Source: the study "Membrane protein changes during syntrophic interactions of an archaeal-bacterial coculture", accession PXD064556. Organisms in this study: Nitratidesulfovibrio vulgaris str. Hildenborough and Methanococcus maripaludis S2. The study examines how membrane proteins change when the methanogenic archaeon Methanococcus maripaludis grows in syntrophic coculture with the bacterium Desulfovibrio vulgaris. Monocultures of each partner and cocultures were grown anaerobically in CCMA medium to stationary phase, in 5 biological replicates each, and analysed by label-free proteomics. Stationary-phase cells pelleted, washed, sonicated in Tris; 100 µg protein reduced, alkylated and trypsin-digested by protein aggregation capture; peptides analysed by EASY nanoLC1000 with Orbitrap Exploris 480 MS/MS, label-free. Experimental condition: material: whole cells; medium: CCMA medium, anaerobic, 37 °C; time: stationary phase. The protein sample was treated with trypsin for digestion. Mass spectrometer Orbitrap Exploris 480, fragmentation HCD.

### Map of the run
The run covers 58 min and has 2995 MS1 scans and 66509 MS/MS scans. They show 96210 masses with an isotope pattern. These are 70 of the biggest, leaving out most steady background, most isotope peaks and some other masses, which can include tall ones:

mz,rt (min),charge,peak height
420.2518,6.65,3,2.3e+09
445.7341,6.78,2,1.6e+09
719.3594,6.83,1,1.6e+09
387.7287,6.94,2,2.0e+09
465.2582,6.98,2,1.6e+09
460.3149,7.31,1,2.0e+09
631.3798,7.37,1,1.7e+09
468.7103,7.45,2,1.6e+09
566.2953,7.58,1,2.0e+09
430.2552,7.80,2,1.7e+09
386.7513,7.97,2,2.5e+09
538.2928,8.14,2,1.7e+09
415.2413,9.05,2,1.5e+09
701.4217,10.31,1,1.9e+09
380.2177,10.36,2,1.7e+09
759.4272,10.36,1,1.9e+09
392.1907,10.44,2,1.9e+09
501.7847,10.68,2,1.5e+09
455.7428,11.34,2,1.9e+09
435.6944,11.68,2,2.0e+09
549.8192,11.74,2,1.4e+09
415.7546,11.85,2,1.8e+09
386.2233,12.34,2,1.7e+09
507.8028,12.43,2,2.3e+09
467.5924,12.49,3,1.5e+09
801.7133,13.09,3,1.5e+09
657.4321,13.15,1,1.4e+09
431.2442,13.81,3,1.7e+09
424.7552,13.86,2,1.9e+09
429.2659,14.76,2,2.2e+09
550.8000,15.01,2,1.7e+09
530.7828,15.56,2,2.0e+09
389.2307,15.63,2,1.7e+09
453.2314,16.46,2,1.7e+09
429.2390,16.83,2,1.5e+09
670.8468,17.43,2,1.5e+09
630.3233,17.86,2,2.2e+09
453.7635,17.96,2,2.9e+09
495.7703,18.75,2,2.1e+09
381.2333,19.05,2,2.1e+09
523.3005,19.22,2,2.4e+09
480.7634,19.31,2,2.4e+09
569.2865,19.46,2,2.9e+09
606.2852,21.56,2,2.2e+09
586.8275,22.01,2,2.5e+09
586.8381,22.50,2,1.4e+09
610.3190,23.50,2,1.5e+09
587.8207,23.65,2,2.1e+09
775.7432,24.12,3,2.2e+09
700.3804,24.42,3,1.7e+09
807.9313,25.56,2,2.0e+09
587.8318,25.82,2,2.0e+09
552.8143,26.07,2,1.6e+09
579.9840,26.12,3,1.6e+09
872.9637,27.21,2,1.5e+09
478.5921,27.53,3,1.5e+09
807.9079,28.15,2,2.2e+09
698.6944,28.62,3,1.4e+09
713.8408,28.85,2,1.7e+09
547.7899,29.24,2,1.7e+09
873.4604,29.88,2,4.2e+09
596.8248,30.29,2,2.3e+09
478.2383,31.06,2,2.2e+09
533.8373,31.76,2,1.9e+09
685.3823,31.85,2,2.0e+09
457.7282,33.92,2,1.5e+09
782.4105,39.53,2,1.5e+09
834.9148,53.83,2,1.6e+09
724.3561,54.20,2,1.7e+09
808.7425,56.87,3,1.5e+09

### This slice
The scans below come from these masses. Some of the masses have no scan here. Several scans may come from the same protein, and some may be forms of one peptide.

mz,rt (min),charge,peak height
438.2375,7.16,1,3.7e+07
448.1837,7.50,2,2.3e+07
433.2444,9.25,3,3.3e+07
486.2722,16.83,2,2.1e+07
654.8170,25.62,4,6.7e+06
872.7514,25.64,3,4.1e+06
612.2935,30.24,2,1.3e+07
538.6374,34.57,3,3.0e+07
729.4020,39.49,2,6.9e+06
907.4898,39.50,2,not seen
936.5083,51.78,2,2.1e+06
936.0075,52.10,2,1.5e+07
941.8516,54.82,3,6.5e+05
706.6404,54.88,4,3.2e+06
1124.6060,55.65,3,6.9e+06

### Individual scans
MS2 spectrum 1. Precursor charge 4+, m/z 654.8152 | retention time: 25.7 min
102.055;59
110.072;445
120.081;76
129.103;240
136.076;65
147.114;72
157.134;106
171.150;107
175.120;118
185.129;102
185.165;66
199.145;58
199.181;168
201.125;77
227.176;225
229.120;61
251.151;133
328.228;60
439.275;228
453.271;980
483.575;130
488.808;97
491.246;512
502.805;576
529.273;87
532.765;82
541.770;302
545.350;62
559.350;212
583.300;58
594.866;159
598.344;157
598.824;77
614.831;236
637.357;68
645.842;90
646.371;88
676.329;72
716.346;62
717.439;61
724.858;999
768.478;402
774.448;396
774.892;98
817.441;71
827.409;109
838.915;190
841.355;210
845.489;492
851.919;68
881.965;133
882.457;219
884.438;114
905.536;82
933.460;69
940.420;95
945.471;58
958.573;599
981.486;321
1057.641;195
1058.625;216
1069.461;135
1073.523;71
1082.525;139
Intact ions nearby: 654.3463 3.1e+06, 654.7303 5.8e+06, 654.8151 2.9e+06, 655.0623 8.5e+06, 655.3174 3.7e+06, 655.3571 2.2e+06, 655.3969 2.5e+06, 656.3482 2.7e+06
Candidate sequences:
  IEHDSMGAVEVPADRYWGAQTQR - fairly high
Matched peaks: [(102.055, "imm E"), (110.072, "imm H"), (136.076, "imm Y"), (175.120, "y1"), (483.575, "y12^3"), (583.300, "y9^2"), (676.329, "y11^2"), (716.346, "y12-NH3^2"), (724.858, "y12^2"), (838.915, "y14^2"), (841.355, "b8"), (940.420, "b9"), (1069.461, "b10")]

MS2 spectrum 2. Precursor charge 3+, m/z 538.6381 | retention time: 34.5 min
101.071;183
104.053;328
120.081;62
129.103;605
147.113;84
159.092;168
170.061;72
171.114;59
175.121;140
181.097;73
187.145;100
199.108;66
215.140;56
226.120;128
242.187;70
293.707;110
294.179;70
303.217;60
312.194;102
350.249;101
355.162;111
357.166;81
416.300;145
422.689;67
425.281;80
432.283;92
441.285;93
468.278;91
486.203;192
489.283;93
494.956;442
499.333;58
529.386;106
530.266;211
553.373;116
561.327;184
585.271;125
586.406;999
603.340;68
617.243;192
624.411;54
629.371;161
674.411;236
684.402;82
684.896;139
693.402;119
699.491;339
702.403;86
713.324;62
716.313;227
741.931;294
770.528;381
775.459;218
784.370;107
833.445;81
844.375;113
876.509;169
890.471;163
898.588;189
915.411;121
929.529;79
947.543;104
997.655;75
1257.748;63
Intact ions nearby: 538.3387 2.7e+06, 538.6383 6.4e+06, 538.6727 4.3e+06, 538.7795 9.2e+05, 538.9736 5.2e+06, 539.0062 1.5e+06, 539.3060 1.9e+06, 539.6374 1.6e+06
Candidate sequences:
  MPQEMVQALGLIKR - high
Matched peaks: [(101.071, "imm Q"), (104.053, "imm M"), (171.114, "internal LG"), (175.121, "y1"), (226.120, "internal PQ"), (242.187, "internal IK"), (293.707, "y5^2"), (303.217, "y2"), (350.249, "y6^2"), (355.162, "internal PQE"), (357.166, "b3"), (416.300, "y3"), (441.285, "y8-NH3^2"), (486.203, "b4"), (494.956, "y13^3"), (499.333, "y9^2"), (529.386, "y4"), (585.271, "internal PQEMV"), (586.406, "y5"), (617.243, "b5"), (629.371, "y11^2"), (684.402, "y12-H2O^2"), (684.896, "y12-NH3^2"), (693.402, "y12^2"), (699.491, "y6"), (716.313, "b6"), (741.931, "y13^2"), (770.528, "y7"), (844.375, "b7"), (898.588, "y8"), (915.411, "b8"), (997.655, "y9"), (1257.748, "y11")]

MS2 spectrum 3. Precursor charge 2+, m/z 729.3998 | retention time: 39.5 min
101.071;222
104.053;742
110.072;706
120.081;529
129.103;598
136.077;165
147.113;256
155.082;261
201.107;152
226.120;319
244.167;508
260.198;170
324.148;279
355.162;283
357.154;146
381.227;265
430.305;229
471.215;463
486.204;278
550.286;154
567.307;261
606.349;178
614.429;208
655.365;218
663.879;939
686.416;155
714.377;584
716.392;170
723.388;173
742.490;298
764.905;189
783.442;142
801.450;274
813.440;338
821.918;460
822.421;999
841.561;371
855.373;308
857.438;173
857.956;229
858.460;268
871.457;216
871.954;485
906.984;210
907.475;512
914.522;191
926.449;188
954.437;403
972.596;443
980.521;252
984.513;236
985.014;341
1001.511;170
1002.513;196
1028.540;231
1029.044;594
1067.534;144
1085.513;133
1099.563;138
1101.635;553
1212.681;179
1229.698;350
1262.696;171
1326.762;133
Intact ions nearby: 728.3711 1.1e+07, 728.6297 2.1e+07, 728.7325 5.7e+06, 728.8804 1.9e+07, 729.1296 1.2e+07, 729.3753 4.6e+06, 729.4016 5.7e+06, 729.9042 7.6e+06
Relative to scan 2, this peptide measures about 156.11 Da lighter. Shared peaks include scan 2's b4. Moved by the same mass: that scan's y2 to 147.113 (y1 here), y3 to 260.198 (y2 here), y5 to 430.305 (y4 here), y7 to 614.429 (y6 here), y8 to 742.490 (y7 here).
Candidate sequences:
  MPQEMVQALGLIK - high
Matched peaks: [(101.071, "imm Q"), (104.053, "imm M"), (129.103, "y1-H2O"), (147.113, "y1"), (201.107, "a2"), (260.198, "y2"), (355.162, "internal PQE"), (430.305, "y4"), (486.204, "b4"), (606.349, "y11-H2O^2"), (614.429, "y6"), (655.365, "y12-NH3^2"), (663.879, "y12^2"), (742.490, "y7"), (841.561, "y8"), (972.596, "y9"), (1085.513, "b10"), (1101.635, "y10"), (1212.681, "y11-NH3"), (1229.698, "y11"), (1326.762, "y12")]
Likely also present: KLGQQLDLFAFHEDVAPGMVFWHPK, charge 4, m/z 728.38; its peaks: y2 244.167, y3 381.227, y4 567.307, y5 714.377, b7 783.442, y6 813.440, y8 1001.511

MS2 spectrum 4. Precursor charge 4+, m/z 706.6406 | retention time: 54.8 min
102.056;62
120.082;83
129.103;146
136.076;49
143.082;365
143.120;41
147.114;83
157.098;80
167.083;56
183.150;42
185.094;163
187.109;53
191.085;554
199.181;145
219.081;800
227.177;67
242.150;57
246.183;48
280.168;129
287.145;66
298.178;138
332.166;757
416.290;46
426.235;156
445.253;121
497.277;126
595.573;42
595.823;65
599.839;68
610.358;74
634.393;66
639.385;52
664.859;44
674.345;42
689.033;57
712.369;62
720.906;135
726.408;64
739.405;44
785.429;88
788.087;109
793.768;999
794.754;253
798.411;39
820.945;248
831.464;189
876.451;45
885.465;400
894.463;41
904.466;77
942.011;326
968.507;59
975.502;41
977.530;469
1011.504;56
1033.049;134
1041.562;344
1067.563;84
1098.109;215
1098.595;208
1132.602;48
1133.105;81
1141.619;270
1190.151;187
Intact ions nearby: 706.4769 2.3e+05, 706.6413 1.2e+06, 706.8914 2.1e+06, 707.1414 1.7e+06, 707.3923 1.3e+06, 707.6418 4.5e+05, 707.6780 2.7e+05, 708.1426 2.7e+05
Candidate sequences:
  SMLLPSLQALEAELEARAHEFAGLVK - high
Matched peaks: [(102.056, "imm E"), (120.082, "imm F"), (129.103, "y1-H2O"), (147.114, "y1"), (157.098, "internal PS-CO"), (167.083, "internal PS-H2O"), (185.094, "internal PS"), (191.085, "a2"), (199.181, "internal LL-CO"), (219.081, "b2"), (227.177, "internal LL"), (242.150, "internal LQ"), (246.183, "y2"), (280.168, "internal LPS-H2O"), (298.178, "internal LPS"), (332.166, "b3"), (416.290, "y4"), (426.235, "internal PSLQ"), (445.253, "b4"), (497.277, "internal PSLQA"), (599.839, "y11^2"), (610.358, "internal PSLQAL"), (634.393, "y6"), (720.906, "y13^2"), (785.429, "y14^2"), (793.768, "y22^3"), (820.945, "y15^2"), (831.464, "y23^3"), (885.465, "y16^2"), (942.011, "y17^2"), (977.530, "y18^2"), (1033.049, "y19-NH3^2"), (1041.562, "y19^2"), (1098.109, "y20^2"), (1132.602, "y21-H2O^2"), (1133.105, "y21-NH3^2"), (1141.619, "y21^2"), (1190.151, "y22^2")]

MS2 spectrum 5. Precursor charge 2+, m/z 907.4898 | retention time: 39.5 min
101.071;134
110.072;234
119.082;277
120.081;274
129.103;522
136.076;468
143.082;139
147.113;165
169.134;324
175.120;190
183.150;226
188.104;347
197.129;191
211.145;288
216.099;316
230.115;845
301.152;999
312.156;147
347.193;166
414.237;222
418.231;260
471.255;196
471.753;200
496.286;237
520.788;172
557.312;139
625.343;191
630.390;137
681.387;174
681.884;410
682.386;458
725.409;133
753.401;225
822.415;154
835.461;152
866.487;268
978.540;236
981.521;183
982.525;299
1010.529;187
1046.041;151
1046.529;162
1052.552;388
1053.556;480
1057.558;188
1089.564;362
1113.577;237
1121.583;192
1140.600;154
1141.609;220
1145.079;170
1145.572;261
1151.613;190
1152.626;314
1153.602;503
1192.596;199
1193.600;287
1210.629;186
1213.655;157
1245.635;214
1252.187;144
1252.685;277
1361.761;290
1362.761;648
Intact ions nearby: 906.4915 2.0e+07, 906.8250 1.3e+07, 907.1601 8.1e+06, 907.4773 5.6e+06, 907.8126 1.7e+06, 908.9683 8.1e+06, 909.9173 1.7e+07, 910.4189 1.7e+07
Candidate sequences: no confident match
Part of the spectrum fits: NTPVDKGGIGPVGYPLVADIQHELAR, charge 3, m/z 906.16; its peaks: y1 175.120, b2 216.099, y5 625.343, y6 753.401, y7 866.487, y9 1052.552, y10 1151.613, y12 1361.761

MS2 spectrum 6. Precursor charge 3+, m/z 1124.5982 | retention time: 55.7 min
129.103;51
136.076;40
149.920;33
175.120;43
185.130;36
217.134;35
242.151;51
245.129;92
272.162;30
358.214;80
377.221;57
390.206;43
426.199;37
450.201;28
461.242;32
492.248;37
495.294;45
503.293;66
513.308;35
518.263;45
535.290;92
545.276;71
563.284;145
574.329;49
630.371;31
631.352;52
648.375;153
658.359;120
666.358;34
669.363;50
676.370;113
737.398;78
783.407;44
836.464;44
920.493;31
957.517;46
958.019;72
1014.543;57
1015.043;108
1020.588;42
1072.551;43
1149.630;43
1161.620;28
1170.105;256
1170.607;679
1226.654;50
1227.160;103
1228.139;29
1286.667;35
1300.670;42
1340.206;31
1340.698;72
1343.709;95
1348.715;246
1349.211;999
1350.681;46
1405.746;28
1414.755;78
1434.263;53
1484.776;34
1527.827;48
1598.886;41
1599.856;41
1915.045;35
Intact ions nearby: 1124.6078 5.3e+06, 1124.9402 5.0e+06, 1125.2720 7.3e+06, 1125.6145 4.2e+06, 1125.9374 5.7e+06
Candidate sequences:
  LAGYTGLPFLPVDNPFAALAGHEALVAYSGALR - fairly high
Matched peaks: [(136.076, "imm Y"), (175.120, "y1"), (185.130, "b2"), (242.151, "b3"), (272.162, "internal TGL"), (358.214, "internal LPF"), (426.199, "internal PVDN"), (503.293, "y5"), (535.290, "a6"), (545.276, "b6-H2O"), (563.284, "b6"), (648.375, "a7"), (658.359, "b7-H2O"), (666.358, "y6"), (669.363, "internal PFLPVD"), (676.370, "b7"), (737.398, "y7"), (836.464, "y8"), (920.493, "b9"), (957.517, "y19^2"), (958.019, "y19^2 13C"), (1014.543, "y20^2"), (1015.043, "y20^2 13C"), (1020.588, "y10"), (1149.630, "y11"), (1170.105, "y23^2"), (1170.607, "y23^2 13C"), (1226.654, "y24^2"), (1227.160, "y24^2 13C"), (1340.206, "y26-NH3^2"), (1340.698, "y26-NH3^2 13C"), (1343.709, "y13"), (1348.715, "y26^2"), (1414.755, "y14"), (1527.827, "y15"), (1598.886, "y16")]

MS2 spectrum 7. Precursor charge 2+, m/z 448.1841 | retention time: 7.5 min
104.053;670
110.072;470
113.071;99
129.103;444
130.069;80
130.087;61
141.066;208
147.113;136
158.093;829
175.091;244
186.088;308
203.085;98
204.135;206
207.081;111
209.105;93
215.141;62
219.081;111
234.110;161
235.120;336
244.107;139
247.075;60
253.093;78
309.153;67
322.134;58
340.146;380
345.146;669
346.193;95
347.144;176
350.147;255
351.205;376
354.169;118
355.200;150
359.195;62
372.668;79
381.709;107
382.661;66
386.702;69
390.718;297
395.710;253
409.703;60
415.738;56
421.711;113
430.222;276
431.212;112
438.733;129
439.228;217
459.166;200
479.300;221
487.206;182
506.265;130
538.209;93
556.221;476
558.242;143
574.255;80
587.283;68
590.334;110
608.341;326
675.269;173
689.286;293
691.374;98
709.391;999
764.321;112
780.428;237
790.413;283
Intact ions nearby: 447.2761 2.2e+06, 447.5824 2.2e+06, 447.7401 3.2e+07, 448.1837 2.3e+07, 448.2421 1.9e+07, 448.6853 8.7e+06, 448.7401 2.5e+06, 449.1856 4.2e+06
Candidate sequences:
  MAHPHDMG - high
Matched peaks: [(104.053, "imm M"), (110.072, "imm H"), (175.091, "a2"), (203.085, "b2"), (207.081, "y2"), (322.134, "b3-H2O"), (340.146, "b3"), (345.146, "b6^2"), (347.144, "y6^2"), (350.147, "internal PHD"), (382.661, "y7^2"), (459.166, "y4"), (487.206, "internal HPHD"), (538.209, "y5-H2O"), (556.221, "y5"), (574.255, "b5"), (675.269, "y6-H2O"), (689.286, "b6"), (764.321, "y7")]
Likely also present: NATEKFGK, charge 2, m/z 447.74; its peaks: y1 147.113, b2 186.088, y2 204.135, y3 351.205, y4 479.300, y5 608.341, y6 709.391, y7 780.428

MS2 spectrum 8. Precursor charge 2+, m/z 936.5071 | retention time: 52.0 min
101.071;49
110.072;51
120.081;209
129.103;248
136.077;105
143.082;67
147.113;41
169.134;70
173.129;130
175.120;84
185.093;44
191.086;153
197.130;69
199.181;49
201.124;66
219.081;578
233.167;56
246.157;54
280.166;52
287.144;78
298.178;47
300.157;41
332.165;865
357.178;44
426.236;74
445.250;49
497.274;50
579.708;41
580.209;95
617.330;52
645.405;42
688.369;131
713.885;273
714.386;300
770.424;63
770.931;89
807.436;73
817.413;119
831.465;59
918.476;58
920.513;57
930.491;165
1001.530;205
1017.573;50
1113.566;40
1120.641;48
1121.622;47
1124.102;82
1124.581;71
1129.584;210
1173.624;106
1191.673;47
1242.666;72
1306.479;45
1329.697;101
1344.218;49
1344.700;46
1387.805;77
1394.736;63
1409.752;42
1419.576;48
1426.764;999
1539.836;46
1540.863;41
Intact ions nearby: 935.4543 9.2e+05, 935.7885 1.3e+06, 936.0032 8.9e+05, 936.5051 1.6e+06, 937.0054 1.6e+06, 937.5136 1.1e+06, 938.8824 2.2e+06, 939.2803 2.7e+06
Candidate sequences:
  SMLLPSLQALEAELEAR picked at isotope +1 - high
Matched peaks: [(101.071, "imm Q"), (173.129, "internal SL-CO"), (175.120, "y1"), (185.093, "internal PS"), (191.086, "a2"), (201.124, "internal SL"), (219.081, "b2"), (246.157, "y2"), (280.166, "internal LPS-H2O"), (298.178, "internal LPS"), (332.165, "b3"), (426.236, "internal PSLQ"), (445.250, "b4"), (497.274, "internal PSLQA"), (617.330, "y5"), (688.369, "y6"), (713.885, "y13^2"), (714.386, "y13^2 13C"), (770.424, "y14^2"), (770.931, "y14^2 13C"), (817.413, "y7"), (930.491, "y8"), (1001.530, "y9"), (1129.584, "y10"), (1242.666, "y11"), (1329.697, "y12"), (1409.752, "y13-NH3"), (1426.764, "y13"), (1539.836, "y14")]

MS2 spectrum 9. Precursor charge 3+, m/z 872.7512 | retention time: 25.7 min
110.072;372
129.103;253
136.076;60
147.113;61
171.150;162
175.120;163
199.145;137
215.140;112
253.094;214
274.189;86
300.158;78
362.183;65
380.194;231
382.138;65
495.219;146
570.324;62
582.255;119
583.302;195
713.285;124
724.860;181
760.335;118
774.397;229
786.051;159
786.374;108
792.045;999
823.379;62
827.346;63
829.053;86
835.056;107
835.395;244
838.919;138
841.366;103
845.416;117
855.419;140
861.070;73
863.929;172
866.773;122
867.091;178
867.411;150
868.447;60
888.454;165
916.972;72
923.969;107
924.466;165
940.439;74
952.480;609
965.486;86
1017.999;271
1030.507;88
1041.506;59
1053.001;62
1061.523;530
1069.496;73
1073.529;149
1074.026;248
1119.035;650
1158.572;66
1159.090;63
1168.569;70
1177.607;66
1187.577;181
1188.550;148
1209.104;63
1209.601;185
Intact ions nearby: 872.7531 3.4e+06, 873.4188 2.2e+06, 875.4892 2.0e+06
Same neutral mass as scan 1, at another charge and at about the same time. Recurring here: scan 1's b8, b9, y1, y9^2, y12^2 and y14^2.
Candidate sequences:
  IEHDSMGAVEVPADRYWGAQTQR - high
Matched peaks: [(110.072, "imm H"), (136.076, "imm Y"), (175.120, "y1"), (215.140, "a2"), (253.094, "internal HD"), (300.158, "internal AVE"), (362.183, "b3-H2O"), (380.194, "b3"), (382.138, "internal EHD"), (495.219, "b4"), (582.255, "b5"), (583.302, "y9^2"), (713.285, "b6"), (724.860, "y12^2"), (774.397, "y13^2"), (792.045, "y21^3"), (835.056, "y22^3"), (835.395, "y22^3 13C"), (838.919, "y14^2"), (841.366, "b8"), (867.091, "prec-NH3^3"), (888.454, "y15^2"), (923.969, "y16^2"), (924.466, "y16^2 13C"), (940.439, "b9"), (952.480, "y17^2"), (1017.999, "y18^2"), (1053.001, "y19-NH3^2"), (1061.523, "y19^2"), (1119.035, "y20^2"), (1187.577, "y21^2")]

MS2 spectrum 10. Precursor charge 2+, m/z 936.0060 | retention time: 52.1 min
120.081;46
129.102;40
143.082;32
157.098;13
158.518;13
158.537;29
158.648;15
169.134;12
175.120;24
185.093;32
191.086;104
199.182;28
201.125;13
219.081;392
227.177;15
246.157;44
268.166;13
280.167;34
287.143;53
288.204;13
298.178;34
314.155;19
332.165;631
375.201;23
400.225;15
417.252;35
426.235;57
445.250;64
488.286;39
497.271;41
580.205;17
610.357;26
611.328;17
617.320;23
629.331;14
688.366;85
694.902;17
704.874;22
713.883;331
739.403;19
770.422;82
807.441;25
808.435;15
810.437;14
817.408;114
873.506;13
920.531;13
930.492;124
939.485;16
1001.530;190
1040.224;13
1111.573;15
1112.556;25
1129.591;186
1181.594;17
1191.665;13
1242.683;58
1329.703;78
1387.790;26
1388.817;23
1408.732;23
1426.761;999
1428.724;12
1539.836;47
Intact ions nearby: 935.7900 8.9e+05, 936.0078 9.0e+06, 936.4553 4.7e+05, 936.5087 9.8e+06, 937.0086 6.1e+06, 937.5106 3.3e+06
Relative to scan 4, the neutral mass is about 952.54 Da lighter. The peaks in common include that scan's b2, b3 and b4. Moved by the same mass, divided by the ion's charge: that scan's y22^2 to 713.883 (y13^2 here).
Candidate sequences:
  SMLLPSLQALEAELEAR - high
Matched peaks: [(157.098, "internal PS-CO"), (175.120, "y1"), (185.093, "internal PS"), (191.086, "a2"), (199.182, "internal LL-CO"), (201.125, "internal SL"), (219.081, "b2"), (227.177, "internal LL"), (246.157, "y2"), (280.167, "internal LPS-H2O"), (298.178, "internal LPS"), (314.155, "b3-H2O"), (332.165, "b3"), (375.201, "y3"), (417.252, "a4"), (426.235, "internal PSLQ"), (445.250, "b4"), (488.286, "y4"), (497.271, "internal PSLQA"), (610.357, "internal PSLQAL"), (611.328, "b6-H2O"), (629.331, "b6"), (688.366, "y6"), (704.874, "y13-H2O^2"), (713.883, "y13^2"), (770.422, "y14^2"), (817.408, "y7"), (930.492, "y8"), (1001.530, "y9"), (1111.573, "y10-H2O"), (1112.556, "y10-NH3"), (1129.591, "y10"), (1242.683, "y11"), (1329.703, "y12"), (1426.761, "y13"), (1539.836, "y14")]

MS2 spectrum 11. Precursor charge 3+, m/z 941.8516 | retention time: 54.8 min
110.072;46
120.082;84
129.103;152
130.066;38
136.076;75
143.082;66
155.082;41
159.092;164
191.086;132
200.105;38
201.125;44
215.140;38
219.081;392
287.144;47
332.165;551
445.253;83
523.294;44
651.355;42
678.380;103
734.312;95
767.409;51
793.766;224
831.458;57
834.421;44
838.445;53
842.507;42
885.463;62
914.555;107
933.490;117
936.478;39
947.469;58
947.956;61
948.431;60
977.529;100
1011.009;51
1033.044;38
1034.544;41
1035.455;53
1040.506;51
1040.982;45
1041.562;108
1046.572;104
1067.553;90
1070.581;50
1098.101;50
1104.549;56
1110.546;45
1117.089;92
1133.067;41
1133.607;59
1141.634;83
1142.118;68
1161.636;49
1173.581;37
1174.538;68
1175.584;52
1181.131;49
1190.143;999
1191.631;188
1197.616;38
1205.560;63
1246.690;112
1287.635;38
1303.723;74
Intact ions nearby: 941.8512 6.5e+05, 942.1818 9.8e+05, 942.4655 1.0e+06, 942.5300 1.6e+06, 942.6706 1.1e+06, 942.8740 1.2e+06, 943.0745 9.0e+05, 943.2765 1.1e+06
Same neutral mass as scan 4, at another charge and at about the same time. Recurring here: that scan's b3, b4, y16^2, y18^2, y19^2, y20^2, y22^2 and y23^3.
Candidate sequences:
  SMLLPSLQALEAELEARAHEFAGLVK - fairly high
Matched peaks: [(110.072, "imm H"), (120.082, "imm F"), (129.103, "y1-H2O"), (191.086, "a2"), (200.105, "internal QA"), (201.125, "internal SL"), (219.081, "b2"), (332.165, "b3"), (445.253, "b4"), (831.458, "y23^3"), (885.463, "y16^2"), (933.490, "y17-NH3^2"), (977.529, "y18^2"), (1033.044, "y19-NH3^2"), (1041.562, "y19^2"), (1098.101, "y20^2"), (1181.131, "y22-H2O^2"), (1190.143, "y22^2"), (1246.690, "y23^2")]

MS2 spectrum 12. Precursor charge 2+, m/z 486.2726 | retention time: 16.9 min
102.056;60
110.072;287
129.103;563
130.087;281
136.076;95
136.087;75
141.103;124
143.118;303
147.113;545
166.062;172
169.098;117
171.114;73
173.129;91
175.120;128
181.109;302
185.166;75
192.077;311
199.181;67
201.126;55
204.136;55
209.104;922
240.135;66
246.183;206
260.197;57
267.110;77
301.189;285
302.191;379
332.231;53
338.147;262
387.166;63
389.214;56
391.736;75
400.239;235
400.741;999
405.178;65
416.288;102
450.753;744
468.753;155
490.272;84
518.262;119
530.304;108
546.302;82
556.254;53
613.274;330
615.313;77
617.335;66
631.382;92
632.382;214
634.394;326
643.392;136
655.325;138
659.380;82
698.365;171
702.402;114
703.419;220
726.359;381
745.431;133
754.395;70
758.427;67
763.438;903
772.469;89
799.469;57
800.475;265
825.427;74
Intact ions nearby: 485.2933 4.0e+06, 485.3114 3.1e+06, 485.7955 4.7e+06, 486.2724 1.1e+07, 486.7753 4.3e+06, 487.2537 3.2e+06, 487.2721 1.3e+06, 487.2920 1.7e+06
Against scan 4, the neutral mass is about 1852.00 Da lighter. Shared peaks include scan 4's y1, y2, y4 and y6.
Candidate sequences:
  AHEFAGLVK - high
Matched peaks: [(102.056, "imm E"), (110.072, "imm H"), (129.103, "y1-H2O"), (130.087, "y1-NH3"), (143.118, "internal GL-CO"), (147.113, "y1"), (171.114, "internal GL"), (181.109, "a2"), (209.104, "b2"), (246.183, "y2"), (267.110, "internal HE"), (338.147, "b3"), (405.178, "internal EFAG"), (416.288, "y4"), (450.753, "y8^2"), (556.254, "b5"), (613.274, "b6"), (634.394, "y6"), (698.365, "a7"), (726.359, "b7"), (745.431, "y7-H2O"), (763.438, "y7"), (825.427, "b8")]

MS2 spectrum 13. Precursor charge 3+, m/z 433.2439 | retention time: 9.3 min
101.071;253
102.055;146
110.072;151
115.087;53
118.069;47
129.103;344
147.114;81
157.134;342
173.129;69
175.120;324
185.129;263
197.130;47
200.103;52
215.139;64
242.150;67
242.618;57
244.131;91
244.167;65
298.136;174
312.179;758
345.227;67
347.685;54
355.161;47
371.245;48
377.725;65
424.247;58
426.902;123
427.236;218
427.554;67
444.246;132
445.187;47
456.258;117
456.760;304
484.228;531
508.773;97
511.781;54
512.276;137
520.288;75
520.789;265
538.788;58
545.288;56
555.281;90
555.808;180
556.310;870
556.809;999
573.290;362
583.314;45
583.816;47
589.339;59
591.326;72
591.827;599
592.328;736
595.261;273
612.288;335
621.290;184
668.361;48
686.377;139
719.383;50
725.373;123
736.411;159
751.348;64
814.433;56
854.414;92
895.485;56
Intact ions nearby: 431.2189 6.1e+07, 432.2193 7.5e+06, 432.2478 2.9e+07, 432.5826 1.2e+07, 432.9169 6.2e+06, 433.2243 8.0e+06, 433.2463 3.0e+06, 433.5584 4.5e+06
Candidate sequences: no peptide assigned
Part of the spectrum fits: KDSIELQGDHR, charge 3, m/z 433.22; its peaks: y1 175.120, b2 244.131, y2 312.179, b4 444.246, y4 484.228, b5 573.290, y5 612.288, b6 686.377, y6 725.373, b7 814.433, y7 854.414

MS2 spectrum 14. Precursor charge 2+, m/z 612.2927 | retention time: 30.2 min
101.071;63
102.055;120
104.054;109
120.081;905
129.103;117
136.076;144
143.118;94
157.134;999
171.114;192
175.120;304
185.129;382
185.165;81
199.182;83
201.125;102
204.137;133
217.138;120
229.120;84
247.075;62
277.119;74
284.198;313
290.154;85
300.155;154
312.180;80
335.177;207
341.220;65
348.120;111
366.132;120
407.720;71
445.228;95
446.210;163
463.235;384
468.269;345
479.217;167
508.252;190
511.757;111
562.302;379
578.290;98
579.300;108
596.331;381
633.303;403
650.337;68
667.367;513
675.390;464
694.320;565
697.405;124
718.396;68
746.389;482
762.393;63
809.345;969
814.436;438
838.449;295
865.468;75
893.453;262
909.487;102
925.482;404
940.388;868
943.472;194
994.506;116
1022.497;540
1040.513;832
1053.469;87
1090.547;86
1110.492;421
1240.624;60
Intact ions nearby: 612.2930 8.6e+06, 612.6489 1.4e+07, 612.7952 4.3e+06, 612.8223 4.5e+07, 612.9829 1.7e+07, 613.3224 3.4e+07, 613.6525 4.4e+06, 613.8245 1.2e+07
Candidate sequences:
  LGLMDGEAFDR - high
Matched peaks: [(102.055, "imm E"), (104.054, "imm M"), (120.081, "imm F"), (143.118, "a2"), (171.114, "b2"), (175.120, "y1"), (284.198, "b3"), (508.252, "y4"), (694.320, "y6"), (809.345, "y7"), (940.388, "y8"), (1053.469, "y9"), (1110.492, "y10")]
Likely also present: SRYPELFEFAQGVHR, charge 3, m/z 612.65; its peaks: y2 312.180, y4 468.269, y5 596.331, b5 633.303, y6 667.367, b6 746.389, y7 814.436, b7 893.453, y8 943.472, b8 1022.497, y9 1090.547

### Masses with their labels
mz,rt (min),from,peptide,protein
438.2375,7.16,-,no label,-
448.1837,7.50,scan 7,MAHPHDMG,fumC
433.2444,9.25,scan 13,no label,-
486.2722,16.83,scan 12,AHEFAGLVK,fumC
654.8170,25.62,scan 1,IEHDSMGAVEVPADRYWGAQTQR,fumC
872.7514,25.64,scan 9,IEHDSMGAVEVPADRYWGAQTQR,fumC
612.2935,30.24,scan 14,LGLMDGEAFDR,fumC
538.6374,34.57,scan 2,MPQEMVQALGLIKR,fumC
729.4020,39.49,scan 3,MPQEMVQALGLIK,fumC
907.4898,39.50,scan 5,no label,-
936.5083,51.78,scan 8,SMLLPSLQALEAELEAR picked at isotope +1,fumC
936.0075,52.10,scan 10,SMLLPSLQALEAELEAR,fumC
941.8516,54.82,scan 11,SMLLPSLQALEAELEARAHEFAGLVK,fumC
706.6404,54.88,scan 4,SMLLPSLQALEAELEARAHEFAGLVK,fumC
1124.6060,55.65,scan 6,LAGYTGLPFLPVDNPFAALAGHEALVAYSGALR,fumC

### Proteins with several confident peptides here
- Scans 1, 2, 3, 4, 6, 7, 8, 9, 10, 11, 12 and 14: 9 peptides of Fumarate hydratase class II (fumC, Q72FY3, Nitratidesulfovibrio vulgaris). These scans cover residues 8-30, 42-55, 160-185, 252-284, 444-454 and 461-468 of its 468 residues.